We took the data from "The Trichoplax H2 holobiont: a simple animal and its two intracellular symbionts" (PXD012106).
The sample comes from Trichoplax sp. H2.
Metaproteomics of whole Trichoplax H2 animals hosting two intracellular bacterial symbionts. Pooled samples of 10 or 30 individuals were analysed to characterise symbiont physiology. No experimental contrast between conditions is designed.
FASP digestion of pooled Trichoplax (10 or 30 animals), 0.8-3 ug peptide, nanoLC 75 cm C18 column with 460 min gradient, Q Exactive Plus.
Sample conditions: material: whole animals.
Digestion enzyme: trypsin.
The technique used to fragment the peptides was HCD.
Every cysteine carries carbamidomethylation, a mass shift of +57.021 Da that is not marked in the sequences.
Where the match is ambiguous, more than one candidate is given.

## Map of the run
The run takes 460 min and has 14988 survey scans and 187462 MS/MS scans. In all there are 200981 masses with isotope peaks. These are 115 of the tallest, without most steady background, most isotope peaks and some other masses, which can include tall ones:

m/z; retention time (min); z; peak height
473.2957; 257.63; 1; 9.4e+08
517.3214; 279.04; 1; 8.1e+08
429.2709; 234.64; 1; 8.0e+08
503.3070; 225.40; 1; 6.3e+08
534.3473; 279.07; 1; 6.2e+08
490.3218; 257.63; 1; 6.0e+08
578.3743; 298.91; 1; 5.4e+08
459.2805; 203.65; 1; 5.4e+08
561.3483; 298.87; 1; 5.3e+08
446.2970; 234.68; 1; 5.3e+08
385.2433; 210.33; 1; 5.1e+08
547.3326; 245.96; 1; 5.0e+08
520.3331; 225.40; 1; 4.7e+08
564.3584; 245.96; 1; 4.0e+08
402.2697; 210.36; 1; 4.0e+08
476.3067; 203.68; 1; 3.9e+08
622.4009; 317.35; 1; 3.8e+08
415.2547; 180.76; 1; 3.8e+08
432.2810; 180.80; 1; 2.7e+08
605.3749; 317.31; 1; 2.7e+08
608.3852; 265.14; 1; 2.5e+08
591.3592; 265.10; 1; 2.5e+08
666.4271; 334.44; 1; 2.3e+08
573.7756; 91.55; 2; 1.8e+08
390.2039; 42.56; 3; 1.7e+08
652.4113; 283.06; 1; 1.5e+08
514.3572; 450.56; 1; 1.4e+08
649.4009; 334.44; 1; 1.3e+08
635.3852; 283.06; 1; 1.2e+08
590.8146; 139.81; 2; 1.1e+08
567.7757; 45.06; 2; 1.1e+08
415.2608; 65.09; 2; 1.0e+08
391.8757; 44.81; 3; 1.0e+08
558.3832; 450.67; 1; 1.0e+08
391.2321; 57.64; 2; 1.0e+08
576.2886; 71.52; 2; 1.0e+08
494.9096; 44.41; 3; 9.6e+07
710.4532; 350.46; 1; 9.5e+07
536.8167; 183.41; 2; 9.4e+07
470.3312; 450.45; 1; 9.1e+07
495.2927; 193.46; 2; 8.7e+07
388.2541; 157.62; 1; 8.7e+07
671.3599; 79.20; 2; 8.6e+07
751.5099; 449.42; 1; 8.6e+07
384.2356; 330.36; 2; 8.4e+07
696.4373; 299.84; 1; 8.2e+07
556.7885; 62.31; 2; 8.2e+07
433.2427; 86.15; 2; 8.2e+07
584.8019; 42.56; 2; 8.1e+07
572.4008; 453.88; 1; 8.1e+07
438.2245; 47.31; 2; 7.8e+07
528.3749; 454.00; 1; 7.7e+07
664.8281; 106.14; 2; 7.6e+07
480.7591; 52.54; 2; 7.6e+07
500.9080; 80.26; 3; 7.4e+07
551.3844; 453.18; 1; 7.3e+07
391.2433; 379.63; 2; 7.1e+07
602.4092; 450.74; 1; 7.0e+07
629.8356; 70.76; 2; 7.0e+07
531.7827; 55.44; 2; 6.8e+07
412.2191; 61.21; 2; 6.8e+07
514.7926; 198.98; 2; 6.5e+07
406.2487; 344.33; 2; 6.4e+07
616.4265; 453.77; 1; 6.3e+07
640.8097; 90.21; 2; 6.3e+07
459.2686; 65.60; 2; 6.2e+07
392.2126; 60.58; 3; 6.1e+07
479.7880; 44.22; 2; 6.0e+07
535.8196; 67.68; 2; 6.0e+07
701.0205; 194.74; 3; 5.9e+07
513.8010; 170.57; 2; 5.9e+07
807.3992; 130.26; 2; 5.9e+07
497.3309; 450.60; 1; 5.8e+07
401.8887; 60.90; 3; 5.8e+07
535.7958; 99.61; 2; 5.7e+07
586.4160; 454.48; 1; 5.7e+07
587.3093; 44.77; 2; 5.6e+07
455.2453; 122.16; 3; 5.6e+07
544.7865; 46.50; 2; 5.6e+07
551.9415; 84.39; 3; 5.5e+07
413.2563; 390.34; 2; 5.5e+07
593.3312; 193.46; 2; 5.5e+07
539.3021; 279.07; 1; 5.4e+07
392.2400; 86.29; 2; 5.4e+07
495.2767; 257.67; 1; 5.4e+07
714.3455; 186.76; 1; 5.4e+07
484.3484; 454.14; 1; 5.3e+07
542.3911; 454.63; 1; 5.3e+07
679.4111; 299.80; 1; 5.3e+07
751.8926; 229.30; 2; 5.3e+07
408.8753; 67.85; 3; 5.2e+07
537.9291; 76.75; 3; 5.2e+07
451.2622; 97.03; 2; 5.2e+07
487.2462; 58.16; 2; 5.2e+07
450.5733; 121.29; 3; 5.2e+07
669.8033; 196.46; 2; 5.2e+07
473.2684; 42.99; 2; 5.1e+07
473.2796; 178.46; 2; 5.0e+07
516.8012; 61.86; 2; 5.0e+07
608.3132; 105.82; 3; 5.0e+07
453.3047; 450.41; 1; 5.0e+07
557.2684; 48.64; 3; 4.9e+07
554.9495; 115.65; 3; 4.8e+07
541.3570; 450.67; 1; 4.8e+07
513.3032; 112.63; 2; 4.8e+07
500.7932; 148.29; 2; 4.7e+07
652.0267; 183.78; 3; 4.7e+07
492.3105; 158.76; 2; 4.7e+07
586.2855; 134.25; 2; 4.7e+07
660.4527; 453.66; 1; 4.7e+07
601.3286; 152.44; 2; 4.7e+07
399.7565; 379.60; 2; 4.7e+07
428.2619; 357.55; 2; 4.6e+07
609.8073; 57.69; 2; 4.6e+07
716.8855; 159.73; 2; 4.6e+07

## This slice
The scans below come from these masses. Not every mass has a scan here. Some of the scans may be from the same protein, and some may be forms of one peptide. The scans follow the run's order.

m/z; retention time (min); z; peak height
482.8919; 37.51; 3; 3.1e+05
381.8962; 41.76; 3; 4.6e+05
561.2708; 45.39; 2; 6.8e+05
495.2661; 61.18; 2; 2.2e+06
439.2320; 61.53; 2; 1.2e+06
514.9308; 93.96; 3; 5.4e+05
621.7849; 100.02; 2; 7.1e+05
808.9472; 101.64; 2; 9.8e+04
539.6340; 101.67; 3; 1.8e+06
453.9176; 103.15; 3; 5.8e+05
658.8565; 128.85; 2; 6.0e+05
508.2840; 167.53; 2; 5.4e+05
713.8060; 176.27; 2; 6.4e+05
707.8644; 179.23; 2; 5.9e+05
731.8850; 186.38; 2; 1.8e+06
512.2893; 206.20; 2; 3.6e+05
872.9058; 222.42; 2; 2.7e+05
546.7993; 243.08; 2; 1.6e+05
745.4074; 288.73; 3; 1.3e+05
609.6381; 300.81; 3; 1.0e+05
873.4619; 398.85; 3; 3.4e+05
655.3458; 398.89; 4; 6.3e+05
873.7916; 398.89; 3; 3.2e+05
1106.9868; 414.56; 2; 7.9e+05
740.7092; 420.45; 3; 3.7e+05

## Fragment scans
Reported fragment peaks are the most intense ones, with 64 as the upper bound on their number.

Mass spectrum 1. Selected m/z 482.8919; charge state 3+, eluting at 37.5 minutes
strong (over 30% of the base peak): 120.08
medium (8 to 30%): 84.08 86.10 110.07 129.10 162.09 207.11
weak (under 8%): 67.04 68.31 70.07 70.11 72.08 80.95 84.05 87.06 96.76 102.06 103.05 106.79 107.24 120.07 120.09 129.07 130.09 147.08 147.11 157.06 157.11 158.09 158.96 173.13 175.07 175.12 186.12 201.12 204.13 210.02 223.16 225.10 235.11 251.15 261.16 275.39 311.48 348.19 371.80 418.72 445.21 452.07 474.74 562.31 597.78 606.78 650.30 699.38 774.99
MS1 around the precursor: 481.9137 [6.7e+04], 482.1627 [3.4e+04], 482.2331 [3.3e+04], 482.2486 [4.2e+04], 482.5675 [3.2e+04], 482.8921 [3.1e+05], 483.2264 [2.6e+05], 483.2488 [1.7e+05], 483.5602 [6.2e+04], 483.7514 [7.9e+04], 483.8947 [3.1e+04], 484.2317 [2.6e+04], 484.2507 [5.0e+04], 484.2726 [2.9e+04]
Candidate: FSSSDSHHTISGGK (0.99)
Matched peaks:
84.08: immonium K-NH3
86.10: immonium L/I
110.07: immonium H
120.08: immonium F
129.10: y1-H2O
130.09: y1-NH3
147.08: int(SS-CO)
147.11: y1
157.06: int(SS-H2O)
173.13: int(IS-CO)
175.07: int(SS)
186.12: y2-H2O
201.12: int(IS)
204.13: y2
207.11: a2
225.10: int(SH)
235.11: b2
261.16: y3
348.19: y4
418.72: y8++
562.31: y6
597.78: y12-H2O++
606.78: y12++
650.30: y13++
699.38: y7

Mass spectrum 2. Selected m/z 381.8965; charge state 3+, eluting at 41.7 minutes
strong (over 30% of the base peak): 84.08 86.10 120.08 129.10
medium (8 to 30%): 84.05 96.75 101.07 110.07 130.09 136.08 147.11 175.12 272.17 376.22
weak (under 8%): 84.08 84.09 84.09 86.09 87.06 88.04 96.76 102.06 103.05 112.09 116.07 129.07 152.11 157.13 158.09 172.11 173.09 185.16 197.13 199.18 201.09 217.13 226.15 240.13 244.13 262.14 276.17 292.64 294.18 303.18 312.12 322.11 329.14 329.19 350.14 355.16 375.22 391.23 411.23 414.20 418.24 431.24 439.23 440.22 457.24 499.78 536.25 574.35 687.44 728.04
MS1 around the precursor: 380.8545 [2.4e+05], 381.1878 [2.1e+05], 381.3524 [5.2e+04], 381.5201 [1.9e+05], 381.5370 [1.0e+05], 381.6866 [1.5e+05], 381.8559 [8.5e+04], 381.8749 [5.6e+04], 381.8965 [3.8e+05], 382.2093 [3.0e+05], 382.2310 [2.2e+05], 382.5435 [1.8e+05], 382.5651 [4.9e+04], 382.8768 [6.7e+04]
Candidate: KQAEIAKLDK (0.80); alternatively another sequence or form (0.20)
Matched peaks:
84.05: immonium E-H2O
84.08: immonium K-NH3
86.10: immonium L/I
88.04: immonium D
101.07: immonium Q
102.06: immonium E
120.08: b2-H2O++
129.10: y1-H2O
130.09: y1-NH3
147.11: y1
240.13: b2-NH3
244.13: y2-H2O
262.14: y2
329.14: int(QAE)
375.22: y3
376.22: p-NH3+++
439.23: b4-H2O
457.24: b4
499.78: y9-NH3++
574.35: y5
687.44: y6

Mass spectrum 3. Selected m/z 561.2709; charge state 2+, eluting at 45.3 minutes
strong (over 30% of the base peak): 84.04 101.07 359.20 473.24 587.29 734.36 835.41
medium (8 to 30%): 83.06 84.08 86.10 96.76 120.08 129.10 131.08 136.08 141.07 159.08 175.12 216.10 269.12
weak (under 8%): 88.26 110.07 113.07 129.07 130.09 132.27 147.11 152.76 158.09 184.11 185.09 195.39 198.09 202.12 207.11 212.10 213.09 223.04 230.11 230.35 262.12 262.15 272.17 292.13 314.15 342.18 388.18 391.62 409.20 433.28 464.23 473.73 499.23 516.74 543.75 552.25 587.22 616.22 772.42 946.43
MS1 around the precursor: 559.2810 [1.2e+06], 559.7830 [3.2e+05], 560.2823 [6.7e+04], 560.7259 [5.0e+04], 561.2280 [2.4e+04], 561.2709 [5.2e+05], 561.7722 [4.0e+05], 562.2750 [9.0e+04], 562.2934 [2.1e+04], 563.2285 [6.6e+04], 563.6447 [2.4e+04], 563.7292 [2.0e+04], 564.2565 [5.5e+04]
Candidate: ASQTFNNPSR (0.99)
Matched peaks:
84.04: immonium Q-NH3
101.07: immonium Q
120.08: immonium F
131.08: a2
141.07: b2-H2O
158.09: y1-NH3
159.08: b2
175.12: y1
184.11: int(NP-CO)
185.09: int(PS)
198.09: int(SQ-H2O)
202.12: int(QT-CO)
212.10: int(NP)
216.10: int(SQ)
230.11: int(QT)
262.12: int(FN)
262.15: y2
269.12: b3-H2O
342.18: y3-NH3
359.20: y3
388.18: b4
409.20: y7-H2O++
516.74: y9-H2O++
587.29: y5
734.36: y6
835.41: y7
946.43: y8-NH3

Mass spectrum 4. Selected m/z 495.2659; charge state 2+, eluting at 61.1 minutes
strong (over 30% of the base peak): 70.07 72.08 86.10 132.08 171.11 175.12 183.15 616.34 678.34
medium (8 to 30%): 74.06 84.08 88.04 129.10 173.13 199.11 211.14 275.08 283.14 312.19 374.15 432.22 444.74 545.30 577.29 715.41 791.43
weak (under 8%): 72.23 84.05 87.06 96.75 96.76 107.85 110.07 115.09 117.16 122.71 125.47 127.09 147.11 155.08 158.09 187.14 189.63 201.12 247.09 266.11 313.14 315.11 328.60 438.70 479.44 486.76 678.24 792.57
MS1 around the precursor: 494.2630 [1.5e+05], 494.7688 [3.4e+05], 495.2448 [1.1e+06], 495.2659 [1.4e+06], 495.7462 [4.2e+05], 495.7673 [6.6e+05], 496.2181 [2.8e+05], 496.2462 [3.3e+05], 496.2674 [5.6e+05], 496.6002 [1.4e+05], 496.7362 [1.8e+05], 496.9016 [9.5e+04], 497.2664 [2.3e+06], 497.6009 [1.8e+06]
Candidate: TPITSSVER (0.95)
Matched peaks:
70.07: immonium P
72.08: immonium V
74.06: a1
84.05: immonium E-H2O
86.10: immonium L/I
158.09: y1-NH3
171.11: a2
175.12: y1
183.15: int(PI-CO)
199.11: b2
211.14: int(PI)
312.19: b3
444.74: y8++
577.29: y5
678.34: y6
791.43: y7
Probable co-eluting peptide: NCVAIAADR (2+), giving b2 275.08, b3 374.15, y4 432.22, y5 545.30, y6 616.34, y7 715.41

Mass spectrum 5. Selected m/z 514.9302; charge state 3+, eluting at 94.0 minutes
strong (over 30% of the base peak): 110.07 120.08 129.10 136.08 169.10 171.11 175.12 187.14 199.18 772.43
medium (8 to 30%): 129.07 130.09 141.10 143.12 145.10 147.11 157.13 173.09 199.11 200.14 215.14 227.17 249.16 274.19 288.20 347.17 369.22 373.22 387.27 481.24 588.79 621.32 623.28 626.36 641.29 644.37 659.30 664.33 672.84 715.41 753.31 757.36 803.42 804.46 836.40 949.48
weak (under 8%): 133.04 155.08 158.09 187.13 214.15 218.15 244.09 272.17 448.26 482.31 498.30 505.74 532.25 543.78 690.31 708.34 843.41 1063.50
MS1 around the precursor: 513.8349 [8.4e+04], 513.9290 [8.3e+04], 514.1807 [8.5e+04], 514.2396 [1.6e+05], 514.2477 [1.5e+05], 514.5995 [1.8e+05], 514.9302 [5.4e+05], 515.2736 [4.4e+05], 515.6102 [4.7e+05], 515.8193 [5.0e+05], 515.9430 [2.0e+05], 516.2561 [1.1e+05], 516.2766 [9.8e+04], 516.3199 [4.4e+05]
Candidate: TPPALGYGGHTCIAK (0.90)
Matched peaks:
110.07: immonium H
129.10: y1-H2O
130.09: y1-NH3
133.04: immonium C(cam)
136.08: immonium Y
147.11: y1
171.11: a2
199.11: b2
200.14: y2-H2O
218.15: y2
532.25: y10++
588.79: y11++
664.33: y13-NH3++
672.84: y13++
843.41: y8
1063.50: y10

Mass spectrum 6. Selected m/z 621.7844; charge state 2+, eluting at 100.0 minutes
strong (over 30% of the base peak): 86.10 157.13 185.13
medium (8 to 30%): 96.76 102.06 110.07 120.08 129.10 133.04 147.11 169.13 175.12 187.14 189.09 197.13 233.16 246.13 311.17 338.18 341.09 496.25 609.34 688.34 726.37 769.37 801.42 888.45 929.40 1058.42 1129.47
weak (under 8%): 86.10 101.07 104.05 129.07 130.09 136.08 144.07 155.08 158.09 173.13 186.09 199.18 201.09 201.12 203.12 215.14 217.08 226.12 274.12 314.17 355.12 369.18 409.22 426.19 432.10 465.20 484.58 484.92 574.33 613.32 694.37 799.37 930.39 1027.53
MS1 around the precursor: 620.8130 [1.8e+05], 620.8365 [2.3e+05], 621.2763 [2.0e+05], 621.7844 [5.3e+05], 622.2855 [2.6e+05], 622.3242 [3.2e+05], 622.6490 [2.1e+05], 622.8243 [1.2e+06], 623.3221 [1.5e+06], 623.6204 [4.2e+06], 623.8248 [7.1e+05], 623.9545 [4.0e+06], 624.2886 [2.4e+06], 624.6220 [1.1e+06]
Candidate: IAECCISAYR (0.99)
Matched peaks:
86.10: immonium L/I
102.06: immonium E
133.04: immonium C(cam)
136.08: immonium Y
157.13: a2
158.09: y1-NH3
173.13: int(IS-CO)
175.12: y1
185.13: b2
201.09: int(AE)
201.12: int(IS)
246.13: int(CI-CO)
274.12: int(CI)
314.17: b3
338.18: y2
409.22: y3
465.20: y7++
496.25: y4
609.34: y5
769.37: y6
929.40: y7
1058.42: y8
1129.47: y9

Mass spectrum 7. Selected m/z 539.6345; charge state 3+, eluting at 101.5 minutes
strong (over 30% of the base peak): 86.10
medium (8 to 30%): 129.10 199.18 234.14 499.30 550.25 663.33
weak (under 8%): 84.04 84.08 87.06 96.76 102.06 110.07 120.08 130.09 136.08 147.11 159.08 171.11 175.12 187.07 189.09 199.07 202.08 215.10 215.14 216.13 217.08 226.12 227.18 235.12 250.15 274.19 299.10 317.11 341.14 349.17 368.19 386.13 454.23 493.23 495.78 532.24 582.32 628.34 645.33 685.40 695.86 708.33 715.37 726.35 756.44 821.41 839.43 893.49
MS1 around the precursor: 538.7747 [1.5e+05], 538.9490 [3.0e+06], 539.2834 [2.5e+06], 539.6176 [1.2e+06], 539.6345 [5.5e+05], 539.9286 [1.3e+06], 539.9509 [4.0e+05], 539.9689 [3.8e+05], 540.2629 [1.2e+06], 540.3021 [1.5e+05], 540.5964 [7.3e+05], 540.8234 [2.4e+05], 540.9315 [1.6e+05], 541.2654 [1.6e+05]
Candidate: ILTANNPHAPSNIVR (0.99)
Matched peaks:
86.10: immonium L/I
87.06: immonium N
110.07: immonium H
175.12: y1
199.18: a2
202.08: int(SN)
215.14: int(LT)
227.18: b2
235.12: int(PH)
274.19: y2
495.78: y9++
645.33: y12++
685.40: y6
695.86: y13++
756.44: y7
893.49: y8
Probable co-eluting peptide: EGAKPGGELILGGSDSK (3+), giving y1 147.11, b2 187.07, y2 234.14, y3 349.17, y5 493.23, y6 550.25, y7 663.33, b8 726.35, b9 839.43

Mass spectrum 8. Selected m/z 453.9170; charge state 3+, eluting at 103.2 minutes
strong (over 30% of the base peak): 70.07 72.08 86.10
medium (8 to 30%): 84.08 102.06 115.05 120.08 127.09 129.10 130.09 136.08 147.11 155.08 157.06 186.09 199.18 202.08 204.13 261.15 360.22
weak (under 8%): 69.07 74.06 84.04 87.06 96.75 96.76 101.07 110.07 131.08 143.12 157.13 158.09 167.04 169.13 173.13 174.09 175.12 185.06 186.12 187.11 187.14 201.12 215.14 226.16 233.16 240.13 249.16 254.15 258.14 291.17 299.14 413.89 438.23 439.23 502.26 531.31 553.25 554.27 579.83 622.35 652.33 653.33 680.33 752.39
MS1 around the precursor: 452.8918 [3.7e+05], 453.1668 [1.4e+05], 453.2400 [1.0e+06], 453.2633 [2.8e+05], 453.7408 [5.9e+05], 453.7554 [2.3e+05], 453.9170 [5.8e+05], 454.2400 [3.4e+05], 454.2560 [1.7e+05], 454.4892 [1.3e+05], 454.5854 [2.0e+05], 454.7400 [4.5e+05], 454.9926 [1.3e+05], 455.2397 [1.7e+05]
Candidate: SNPIRGEFVVGGK (0.99)
Matched peaks:
70.07: immonium P
72.08: immonium V
74.06: y1++
84.04: immonium E-H2O
84.08: immonium K-NH3
86.10: immonium L/I
87.06: immonium N
102.06: immonium E
115.05: int(GG)
120.08: immonium F
129.10: y1-H2O
130.09: y1-NH3
131.08: y3++
147.11: y1
174.09: a2
185.06: b2-NH3
186.12: y2-H2O
187.11: y2-NH3
202.08: b2
204.13: y2
261.15: y3
299.14: b3
360.22: y4
531.31: y10++
579.83: y11++
Probable co-eluting peptide: GPVVDFSGK (2+), giving b2 155.08, b3 254.15, y3 291.17, y4 438.23, y6 652.33

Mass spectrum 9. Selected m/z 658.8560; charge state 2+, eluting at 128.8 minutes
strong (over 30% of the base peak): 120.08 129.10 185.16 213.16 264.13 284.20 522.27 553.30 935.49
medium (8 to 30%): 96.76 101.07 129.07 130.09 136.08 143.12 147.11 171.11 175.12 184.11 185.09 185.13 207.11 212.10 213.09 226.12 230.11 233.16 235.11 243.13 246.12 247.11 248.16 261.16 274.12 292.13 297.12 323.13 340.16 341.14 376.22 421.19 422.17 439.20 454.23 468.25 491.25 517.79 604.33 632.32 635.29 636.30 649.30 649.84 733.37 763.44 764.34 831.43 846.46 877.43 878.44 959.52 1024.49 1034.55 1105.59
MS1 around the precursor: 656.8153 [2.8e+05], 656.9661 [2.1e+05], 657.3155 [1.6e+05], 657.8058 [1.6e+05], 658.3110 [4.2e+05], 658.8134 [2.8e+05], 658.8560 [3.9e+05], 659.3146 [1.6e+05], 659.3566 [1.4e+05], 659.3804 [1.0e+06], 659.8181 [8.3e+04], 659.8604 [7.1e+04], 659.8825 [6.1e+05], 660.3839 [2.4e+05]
Candidate: QTQLIETELNK (0.99)
Matched peaks:
101.07: a1
129.10: y1-H2O
130.09: y1-NH3
147.11: y1
212.10: b2-H2O
213.09: b2-NH3
230.11: b2
261.16: y2
340.16: b3-H2O
341.14: b3-NH3
454.23: b4-NH3
604.33: y5
733.37: y6
846.46: y7
Probable co-eluting peptide: VIAVGDKIPSYR (2+), giving y1 175.12, b2 213.16, b3 284.20, y4 522.27, y6 763.44, y8 935.49, y10 1105.59

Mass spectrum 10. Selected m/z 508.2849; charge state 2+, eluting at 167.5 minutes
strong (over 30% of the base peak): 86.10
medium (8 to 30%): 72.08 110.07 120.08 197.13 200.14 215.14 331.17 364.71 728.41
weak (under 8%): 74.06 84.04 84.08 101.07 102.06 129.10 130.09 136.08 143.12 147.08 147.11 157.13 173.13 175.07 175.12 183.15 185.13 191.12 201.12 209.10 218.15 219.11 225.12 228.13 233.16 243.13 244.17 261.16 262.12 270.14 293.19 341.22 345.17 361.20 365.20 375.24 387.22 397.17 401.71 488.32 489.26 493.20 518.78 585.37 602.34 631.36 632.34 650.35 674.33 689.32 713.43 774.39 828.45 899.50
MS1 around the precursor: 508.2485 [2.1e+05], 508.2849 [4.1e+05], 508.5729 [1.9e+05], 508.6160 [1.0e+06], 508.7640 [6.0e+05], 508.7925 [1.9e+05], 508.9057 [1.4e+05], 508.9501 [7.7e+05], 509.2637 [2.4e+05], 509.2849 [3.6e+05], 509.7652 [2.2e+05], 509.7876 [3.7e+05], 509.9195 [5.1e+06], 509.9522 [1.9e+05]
Candidate: SSLPWQGLK (0.35); alternatively another sequence or form (0.65)
Matched peaks:
84.04: immonium Q-NH3
84.08: immonium K-NH3
86.10: immonium L/I
101.07: immonium Q
129.10: y1-H2O
130.09: y1-NH3
147.08: a2
147.11: y1
175.07: b2
270.14: b3-H2O
364.71: y6++
631.36: y5
728.41: y6

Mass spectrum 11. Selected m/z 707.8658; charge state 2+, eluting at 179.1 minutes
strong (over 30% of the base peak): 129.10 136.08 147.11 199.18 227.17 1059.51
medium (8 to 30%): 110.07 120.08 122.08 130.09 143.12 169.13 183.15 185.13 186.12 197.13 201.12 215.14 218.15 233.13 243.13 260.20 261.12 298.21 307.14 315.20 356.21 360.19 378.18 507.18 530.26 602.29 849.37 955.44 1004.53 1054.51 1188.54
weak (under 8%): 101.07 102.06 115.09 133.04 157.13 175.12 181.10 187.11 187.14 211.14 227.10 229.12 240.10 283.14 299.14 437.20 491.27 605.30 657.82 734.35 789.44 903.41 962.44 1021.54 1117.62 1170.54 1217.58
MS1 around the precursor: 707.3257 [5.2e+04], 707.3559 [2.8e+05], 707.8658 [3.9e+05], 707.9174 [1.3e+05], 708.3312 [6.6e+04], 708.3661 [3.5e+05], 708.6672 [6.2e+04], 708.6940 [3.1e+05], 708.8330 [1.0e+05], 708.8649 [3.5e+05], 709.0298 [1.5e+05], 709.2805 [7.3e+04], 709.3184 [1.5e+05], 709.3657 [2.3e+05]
Candidate: IIEPLDENLACK (0.99)
Matched peaks:
102.06: immonium E
129.10: y1-H2O
130.09: y1-NH3
133.04: immonium C(cam)
147.11: y1
157.13: int(LA-CO)
183.15: int(PL-CO)
185.13: int(LA)
199.18: a2
201.12: int(LD-CO)
211.14: int(PL)
215.14: int(IE-CO)
227.10: int(EP)
227.17: b2
229.12: int(LD)
243.13: int(IE)
307.14: y2
356.21: b3
378.18: y3
491.27: y4
530.26: y9++
605.30: y5
734.35: y6
849.37: y7
962.44: y8
1059.51: y9
1170.54: y10-H2O
1188.54: y10

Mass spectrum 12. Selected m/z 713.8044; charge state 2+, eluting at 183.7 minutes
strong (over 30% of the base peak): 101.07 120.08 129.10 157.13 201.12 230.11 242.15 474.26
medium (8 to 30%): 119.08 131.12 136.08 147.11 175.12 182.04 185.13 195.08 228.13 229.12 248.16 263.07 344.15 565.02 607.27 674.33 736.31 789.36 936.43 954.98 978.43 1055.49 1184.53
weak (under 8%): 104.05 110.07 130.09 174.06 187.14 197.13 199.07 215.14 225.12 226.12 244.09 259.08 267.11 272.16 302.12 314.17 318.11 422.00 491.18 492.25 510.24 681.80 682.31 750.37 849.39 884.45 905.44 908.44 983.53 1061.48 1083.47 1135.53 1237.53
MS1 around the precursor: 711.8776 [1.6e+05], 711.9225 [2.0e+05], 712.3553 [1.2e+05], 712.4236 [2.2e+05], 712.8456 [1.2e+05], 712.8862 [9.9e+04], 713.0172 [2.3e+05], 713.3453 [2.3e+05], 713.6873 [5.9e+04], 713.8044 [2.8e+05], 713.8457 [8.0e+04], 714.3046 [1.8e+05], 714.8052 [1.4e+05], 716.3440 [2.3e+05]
Candidate: not identified

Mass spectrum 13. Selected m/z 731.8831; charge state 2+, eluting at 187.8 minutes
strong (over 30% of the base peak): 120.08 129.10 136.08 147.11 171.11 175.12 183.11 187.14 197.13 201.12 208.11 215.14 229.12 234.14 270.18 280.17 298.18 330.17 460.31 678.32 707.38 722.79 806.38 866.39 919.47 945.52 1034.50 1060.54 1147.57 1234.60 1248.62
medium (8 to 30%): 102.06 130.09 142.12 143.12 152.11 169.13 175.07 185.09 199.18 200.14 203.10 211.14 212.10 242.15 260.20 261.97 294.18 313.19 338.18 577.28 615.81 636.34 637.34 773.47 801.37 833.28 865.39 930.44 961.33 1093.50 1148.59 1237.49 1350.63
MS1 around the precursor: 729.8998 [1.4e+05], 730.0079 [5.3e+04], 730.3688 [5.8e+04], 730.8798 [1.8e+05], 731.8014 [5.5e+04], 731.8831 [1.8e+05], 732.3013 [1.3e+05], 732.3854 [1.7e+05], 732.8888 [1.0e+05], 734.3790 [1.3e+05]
Candidate: LTTLDLQTDDISK (0.99)
Matched peaks:
129.10: y1-H2O
130.09: y1-NH3
147.11: y1
187.14: a2
197.13: b2-H2O
215.14: b2
234.14: y2
298.18: b3-H2O
330.17: int(TLD)
577.28: y5
615.81: y11-H2O++
678.32: y6
806.38: y7
919.47: y8
1034.50: y9
1147.57: y10
1248.62: y11

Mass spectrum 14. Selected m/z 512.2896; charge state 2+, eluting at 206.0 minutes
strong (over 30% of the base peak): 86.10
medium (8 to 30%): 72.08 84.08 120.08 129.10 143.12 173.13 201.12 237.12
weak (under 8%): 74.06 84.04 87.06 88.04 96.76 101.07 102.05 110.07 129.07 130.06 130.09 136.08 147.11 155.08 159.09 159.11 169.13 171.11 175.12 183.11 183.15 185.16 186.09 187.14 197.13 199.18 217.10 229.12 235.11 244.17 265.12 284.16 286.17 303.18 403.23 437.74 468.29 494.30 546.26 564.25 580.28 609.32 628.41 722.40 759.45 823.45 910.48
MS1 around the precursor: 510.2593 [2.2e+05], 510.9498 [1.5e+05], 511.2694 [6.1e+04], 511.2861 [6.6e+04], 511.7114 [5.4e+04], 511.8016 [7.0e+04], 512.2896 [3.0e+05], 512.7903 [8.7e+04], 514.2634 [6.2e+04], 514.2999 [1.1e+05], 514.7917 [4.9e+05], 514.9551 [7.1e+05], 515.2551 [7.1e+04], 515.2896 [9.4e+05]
Candidate: ISTLDSFLK (0.99)
Matched peaks:
74.06: immonium T
84.08: immonium K-NH3
86.10: immonium L/I
88.04: immonium D
120.08: immonium F
129.10: y1-H2O
130.09: y1-NH3
147.11: y1
173.13: a2
183.11: b2-H2O
201.12: b2
217.10: int(SF-H2O)
229.12: int(LD)
235.11: int(SF)
284.16: b3-H2O
403.23: y7-H2O++
494.30: y4
609.32: y5
722.40: y6
823.45: y7
910.48: y8

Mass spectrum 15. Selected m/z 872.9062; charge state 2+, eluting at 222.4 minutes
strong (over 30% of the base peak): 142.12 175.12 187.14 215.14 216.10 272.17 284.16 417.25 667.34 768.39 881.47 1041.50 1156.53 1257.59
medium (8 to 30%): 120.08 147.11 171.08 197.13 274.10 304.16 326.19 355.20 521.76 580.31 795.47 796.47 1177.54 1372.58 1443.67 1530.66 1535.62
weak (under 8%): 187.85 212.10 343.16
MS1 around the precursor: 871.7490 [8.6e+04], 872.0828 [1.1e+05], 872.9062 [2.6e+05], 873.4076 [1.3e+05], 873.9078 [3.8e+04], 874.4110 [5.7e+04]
Candidate: LTSADTDCITSYLER (0.99)
Matched peaks:
175.12: y1
187.14: a2
197.13: b2-H2O
215.14: b2
274.10: int(SAD)
284.16: b3-H2O
304.16: y2
355.20: b4-H2O
417.25: y3
580.31: y4
667.34: y5
768.39: y6
881.47: y7
1041.50: y8
1156.53: y9
1257.59: y10
1372.58: y11
1443.67: y12
1530.66: y13

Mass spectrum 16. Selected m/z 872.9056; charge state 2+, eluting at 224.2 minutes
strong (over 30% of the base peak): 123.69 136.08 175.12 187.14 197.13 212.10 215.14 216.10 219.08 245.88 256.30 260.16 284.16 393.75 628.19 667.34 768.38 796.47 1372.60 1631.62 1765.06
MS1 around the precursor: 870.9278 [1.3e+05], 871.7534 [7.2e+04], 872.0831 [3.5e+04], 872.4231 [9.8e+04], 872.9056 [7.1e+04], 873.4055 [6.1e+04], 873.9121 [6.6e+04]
The same precursor as scan 15, but 2 min later. Recurring here: scan 15's b2, y1, y5, y6 and y11.
Candidate: LTSADTDCITSYLER (0.90)
Matched peaks:
136.08: immonium Y
175.12: y1
187.14: a2
197.13: b2-H2O
215.14: b2
284.16: b3-H2O
667.34: y5
768.38: y6
1372.60: y11

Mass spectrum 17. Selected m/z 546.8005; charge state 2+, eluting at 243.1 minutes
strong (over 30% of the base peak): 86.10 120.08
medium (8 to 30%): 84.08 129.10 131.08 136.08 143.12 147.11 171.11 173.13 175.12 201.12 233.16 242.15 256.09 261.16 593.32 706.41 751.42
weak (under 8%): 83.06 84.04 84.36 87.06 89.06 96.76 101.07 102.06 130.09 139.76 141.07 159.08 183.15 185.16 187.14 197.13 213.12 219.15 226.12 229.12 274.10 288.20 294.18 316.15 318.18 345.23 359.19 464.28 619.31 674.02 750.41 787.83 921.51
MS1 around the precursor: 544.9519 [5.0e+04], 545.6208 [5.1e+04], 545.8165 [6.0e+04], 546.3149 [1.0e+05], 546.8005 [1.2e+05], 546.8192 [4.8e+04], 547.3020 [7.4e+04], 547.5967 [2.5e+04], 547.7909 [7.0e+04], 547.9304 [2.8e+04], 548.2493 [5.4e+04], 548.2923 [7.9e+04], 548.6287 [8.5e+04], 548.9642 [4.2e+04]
Candidate: ASDIIEGLFK (0.99)
Matched peaks:
84.04: immonium E-H2O
84.08: immonium K-NH3
86.10: immonium L/I
102.06: immonium E
120.08: immonium F
129.10: y1-H2O
130.09: y1-NH3
131.08: a2
141.07: b2-H2O
143.12: int(GL-CO)
147.11: y1
159.08: b2
171.11: int(GL)
201.12: int(DI-CO)
229.12: int(DI)
233.16: int(LF-CO)
256.09: b3-H2O
261.16: int(LF)
274.10: b3
294.18: y2
316.15: int(SDI)
318.18: int(GLF)
464.28: y4
593.32: y5
706.41: y6

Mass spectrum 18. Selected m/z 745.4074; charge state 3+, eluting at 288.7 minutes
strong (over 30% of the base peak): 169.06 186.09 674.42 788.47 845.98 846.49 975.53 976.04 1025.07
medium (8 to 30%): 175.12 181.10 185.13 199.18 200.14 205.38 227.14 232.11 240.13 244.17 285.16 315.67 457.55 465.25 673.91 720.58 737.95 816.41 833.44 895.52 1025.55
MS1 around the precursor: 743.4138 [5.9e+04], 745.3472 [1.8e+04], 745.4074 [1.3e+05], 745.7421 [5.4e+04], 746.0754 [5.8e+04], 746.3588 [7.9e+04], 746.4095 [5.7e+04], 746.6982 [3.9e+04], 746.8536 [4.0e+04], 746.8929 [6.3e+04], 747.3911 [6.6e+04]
Candidate: no peptide assigned

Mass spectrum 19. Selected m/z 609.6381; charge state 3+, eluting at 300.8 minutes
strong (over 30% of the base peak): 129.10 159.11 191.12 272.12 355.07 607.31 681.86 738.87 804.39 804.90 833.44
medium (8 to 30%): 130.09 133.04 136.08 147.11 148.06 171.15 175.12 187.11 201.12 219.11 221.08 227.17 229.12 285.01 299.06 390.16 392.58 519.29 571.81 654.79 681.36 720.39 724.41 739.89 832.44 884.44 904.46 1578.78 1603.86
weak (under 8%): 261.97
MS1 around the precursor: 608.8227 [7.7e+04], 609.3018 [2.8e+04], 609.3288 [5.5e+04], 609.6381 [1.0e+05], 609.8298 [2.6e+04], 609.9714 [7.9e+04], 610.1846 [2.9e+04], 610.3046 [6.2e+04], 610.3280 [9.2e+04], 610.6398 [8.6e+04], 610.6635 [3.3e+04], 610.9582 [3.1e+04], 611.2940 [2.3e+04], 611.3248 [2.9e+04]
Candidate: not identified

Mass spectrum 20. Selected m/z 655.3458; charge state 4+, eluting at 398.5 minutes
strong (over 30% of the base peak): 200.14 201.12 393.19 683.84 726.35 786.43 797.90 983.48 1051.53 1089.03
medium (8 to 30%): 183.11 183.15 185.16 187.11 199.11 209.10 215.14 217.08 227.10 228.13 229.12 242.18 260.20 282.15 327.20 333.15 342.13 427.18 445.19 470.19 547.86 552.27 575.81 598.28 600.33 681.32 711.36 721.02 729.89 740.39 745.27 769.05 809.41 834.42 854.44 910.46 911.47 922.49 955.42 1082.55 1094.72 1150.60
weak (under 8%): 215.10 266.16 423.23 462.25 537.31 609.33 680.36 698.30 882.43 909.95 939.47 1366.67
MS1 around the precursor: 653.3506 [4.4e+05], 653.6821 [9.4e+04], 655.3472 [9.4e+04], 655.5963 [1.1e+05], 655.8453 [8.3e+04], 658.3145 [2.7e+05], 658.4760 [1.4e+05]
Candidate: TVIKPEDQLDLSEVELKEEFTR (0.99)
Matched peaks:
183.11: b2-H2O
199.11: int(PE-CO)
201.12: b2
217.08: int(SE)
227.10: int(PE)
229.12: int(LD)
242.18: int(IK)
342.13: int(PED)
423.23: y3
445.19: int(DLSE)
470.19: int(PEDQ)
552.27: y4
575.81: y9++
681.32: y5
683.84: y11++
698.30: int(PEDQLD)
726.35: y18+++
740.39: y12++
769.05: y19+++
797.90: y13++
809.41: y6
854.44: y14++
909.95: y15-NH3++
910.46: y15-NH3++ 13C
911.47: b8
922.49: y7
1051.53: y8
1089.03: y18++
1150.60: y9
1366.67: y11

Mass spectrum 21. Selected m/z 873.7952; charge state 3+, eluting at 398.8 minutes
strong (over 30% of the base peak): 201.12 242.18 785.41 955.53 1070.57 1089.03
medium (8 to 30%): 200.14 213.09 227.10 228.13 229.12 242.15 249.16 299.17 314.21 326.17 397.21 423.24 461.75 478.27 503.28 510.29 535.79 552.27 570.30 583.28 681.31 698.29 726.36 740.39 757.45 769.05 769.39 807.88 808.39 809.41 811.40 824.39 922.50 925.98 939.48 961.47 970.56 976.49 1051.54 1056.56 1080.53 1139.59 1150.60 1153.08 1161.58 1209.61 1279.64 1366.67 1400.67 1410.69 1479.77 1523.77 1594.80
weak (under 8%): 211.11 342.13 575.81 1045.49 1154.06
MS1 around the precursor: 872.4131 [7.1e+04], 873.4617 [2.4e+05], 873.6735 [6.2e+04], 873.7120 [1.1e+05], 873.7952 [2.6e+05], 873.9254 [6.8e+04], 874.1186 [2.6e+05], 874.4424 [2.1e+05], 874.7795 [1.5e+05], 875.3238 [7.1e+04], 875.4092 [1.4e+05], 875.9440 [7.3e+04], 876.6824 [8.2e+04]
Candidate: TVIKPEDQLDLSEVELKEEFTR at M+1 (0.99)
Matched peaks:
201.12: b2
227.10: int(PE)
229.12: int(LD)
242.15: int(QL)
242.18: int(IK)
314.21: b3
342.13: int(PED)
423.24: y3
461.75: y7++
552.27: y4
570.30: b10++
575.81: y9++
681.31: y5
726.36: b13-NH3++
740.39: y12++
769.05: y19+++
769.39: y19+++ 13C
809.41: y6
922.50: y7
1051.54: y8
1080.53: y18-NH3++
1089.03: y18++
1139.59: b10
1150.60: y9
1153.08: y19++
1209.61: y20++
1279.64: y10
1366.67: y11
1479.77: y12
1594.80: y13

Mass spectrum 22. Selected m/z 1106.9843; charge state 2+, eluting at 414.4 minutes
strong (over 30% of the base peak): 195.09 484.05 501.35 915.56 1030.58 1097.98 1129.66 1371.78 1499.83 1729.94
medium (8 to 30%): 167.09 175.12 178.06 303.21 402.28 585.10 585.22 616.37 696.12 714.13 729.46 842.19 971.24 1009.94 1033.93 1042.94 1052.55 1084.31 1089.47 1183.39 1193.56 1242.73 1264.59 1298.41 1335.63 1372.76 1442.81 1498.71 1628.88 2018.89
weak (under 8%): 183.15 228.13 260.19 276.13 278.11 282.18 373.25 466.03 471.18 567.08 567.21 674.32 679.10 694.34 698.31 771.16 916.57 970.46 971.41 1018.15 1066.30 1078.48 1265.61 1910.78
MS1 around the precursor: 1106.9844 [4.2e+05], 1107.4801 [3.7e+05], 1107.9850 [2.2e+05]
Candidate: no peptide assigned

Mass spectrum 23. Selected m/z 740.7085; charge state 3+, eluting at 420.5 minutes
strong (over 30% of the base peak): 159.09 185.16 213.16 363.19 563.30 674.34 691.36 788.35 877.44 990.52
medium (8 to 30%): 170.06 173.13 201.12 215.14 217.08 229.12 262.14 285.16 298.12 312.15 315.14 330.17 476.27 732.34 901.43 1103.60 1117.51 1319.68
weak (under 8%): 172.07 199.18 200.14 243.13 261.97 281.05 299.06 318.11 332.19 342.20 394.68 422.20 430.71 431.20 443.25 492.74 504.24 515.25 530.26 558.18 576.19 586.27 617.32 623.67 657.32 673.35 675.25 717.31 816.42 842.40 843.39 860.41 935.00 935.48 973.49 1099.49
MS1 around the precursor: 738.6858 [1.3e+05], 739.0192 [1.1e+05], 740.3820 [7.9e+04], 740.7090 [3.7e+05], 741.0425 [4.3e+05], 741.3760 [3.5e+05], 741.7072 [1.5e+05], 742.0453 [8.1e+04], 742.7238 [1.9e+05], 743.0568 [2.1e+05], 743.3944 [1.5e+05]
Candidate: VLEEDMAITDLLWQSLTDK (0.99)
Matched peaks:
159.09: immonium W
173.13: int(SL-CO)
185.16: a2
201.12: int(SL)
213.16: b2
215.14: int(IT)
217.08: int(TD)
229.12: int(DL)
243.13: int(LE)
262.14: y2
312.15: int(ITD-H2O)
315.14: int(WQ)
318.11: int(DMA)
330.17: int(ITD)
342.20: b3
363.19: y3
430.71: y7-NH3++
431.20: int(DMAI)
443.25: int(ITDL)
476.27: y4
563.30: y5
586.27: b5
673.35: y6-H2O
674.34: y6-NH3
691.36: y6
717.31: b6
788.35: b7
860.41: y7-NH3
877.44: y7
901.43: b8
973.49: y8-NH3
990.52: y8
1099.49: b10-H2O
1103.60: y9
1117.51: b10
1319.68: y11

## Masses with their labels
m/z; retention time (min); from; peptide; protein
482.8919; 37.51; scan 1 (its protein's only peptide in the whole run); FSSSDSHHTISGGK; Peptidase M3A/M3B catalytic domain-containing protein (B3RI46) (rests on one peptide)
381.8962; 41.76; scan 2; KQAEIAKLDK (uncertain); Uncharacterized protein (B3RRL1), if the peptide is right
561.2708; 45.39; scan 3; ASQTFNNPSR; Uncharacterized protein (B3RRL1)
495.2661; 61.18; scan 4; TPITSSVER; Uncharacterized protein (B3S725)
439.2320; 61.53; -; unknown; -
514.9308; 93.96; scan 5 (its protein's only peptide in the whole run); TPPALGYGGHTCIAK; TauD/TfdA-like domain-containing protein (B3RRK9) (rests on one peptide)
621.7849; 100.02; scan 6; IAECCISAYR; CCR4-NOT transcription complex subunit 10 (B3RJH6)
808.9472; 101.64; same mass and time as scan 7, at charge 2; ILTANNPHAPSNIVR; Uncharacterized protein (B3RRL1)
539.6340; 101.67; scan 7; ILTANNPHAPSNIVR; Uncharacterized protein (B3RRL1)
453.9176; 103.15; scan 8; SNPIRGEFVVGGK; non-specific serine/threonine protein kinase (B3S352)
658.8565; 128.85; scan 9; QTQLIETELNK; Uncharacterized protein (B3S725)
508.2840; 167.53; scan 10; SSLPWQGLK (only a guess); non-specific serine/threonine protein kinase (B3S352), if the peptide is right
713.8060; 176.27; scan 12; unknown; -
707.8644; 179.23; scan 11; IIEPLDENLACK; CCR4-NOT transcription complex subunit 10 (B3RJH6)
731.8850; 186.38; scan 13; LTTLDLQTDDISK; Uncharacterized protein (B3RRL1)
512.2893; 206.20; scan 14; ISTLDSFLK; Uncharacterized protein (B3S725)
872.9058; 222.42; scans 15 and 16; LTSADTDCITSYLER; Uncharacterized protein (B3S725)
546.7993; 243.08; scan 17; ASDIIEGLFK; CCR4-NOT transcription complex subunit 10 (B3RJH6)
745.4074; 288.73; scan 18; unknown; -
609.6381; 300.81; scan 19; unknown; -
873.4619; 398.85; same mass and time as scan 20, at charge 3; TVIKPEDQLDLSEVELKEEFTR; Uncharacterized protein (B3RRL1)
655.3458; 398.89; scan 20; TVIKPEDQLDLSEVELKEEFTR; Uncharacterized protein (B3RRL1)
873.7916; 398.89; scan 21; TVIKPEDQLDLSEVELKEEFTR at M+1; Uncharacterized protein (B3RRL1)
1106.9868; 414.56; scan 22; unknown; -
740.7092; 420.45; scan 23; VLEEDMAITDLLWQSLTDK; Uncharacterized protein (B3S725)

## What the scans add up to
- Scans 3, 7, 13, 20 and 21: 4 peptides of Uncharacterized protein (TRIADDRAFT_22484, B3RRL1, Trichoplax adhaerens). These scans cover residues 21-57, 159-168 and 225-237 of its 664 residues. Scan 2 may belong here too.
- Scans 4, 9, 14, 15, 16 and 23: 5 peptides of Uncharacterized protein (TRIADDRAFT_60012, B3S725, Trichoplax adhaerens). These scans cover residues 244-254, 268-276, 346-354, 365-379 and 621-639 of its 914 residues.
- Scans 6, 11 and 17: 3 peptides of CCR4-NOT transcription complex subunit 10 (TRIADDRAFT_52629, B3RJH6, Trichoplax adhaerens). These scans cover residues 142-163 and 316-325 of its 627 residues.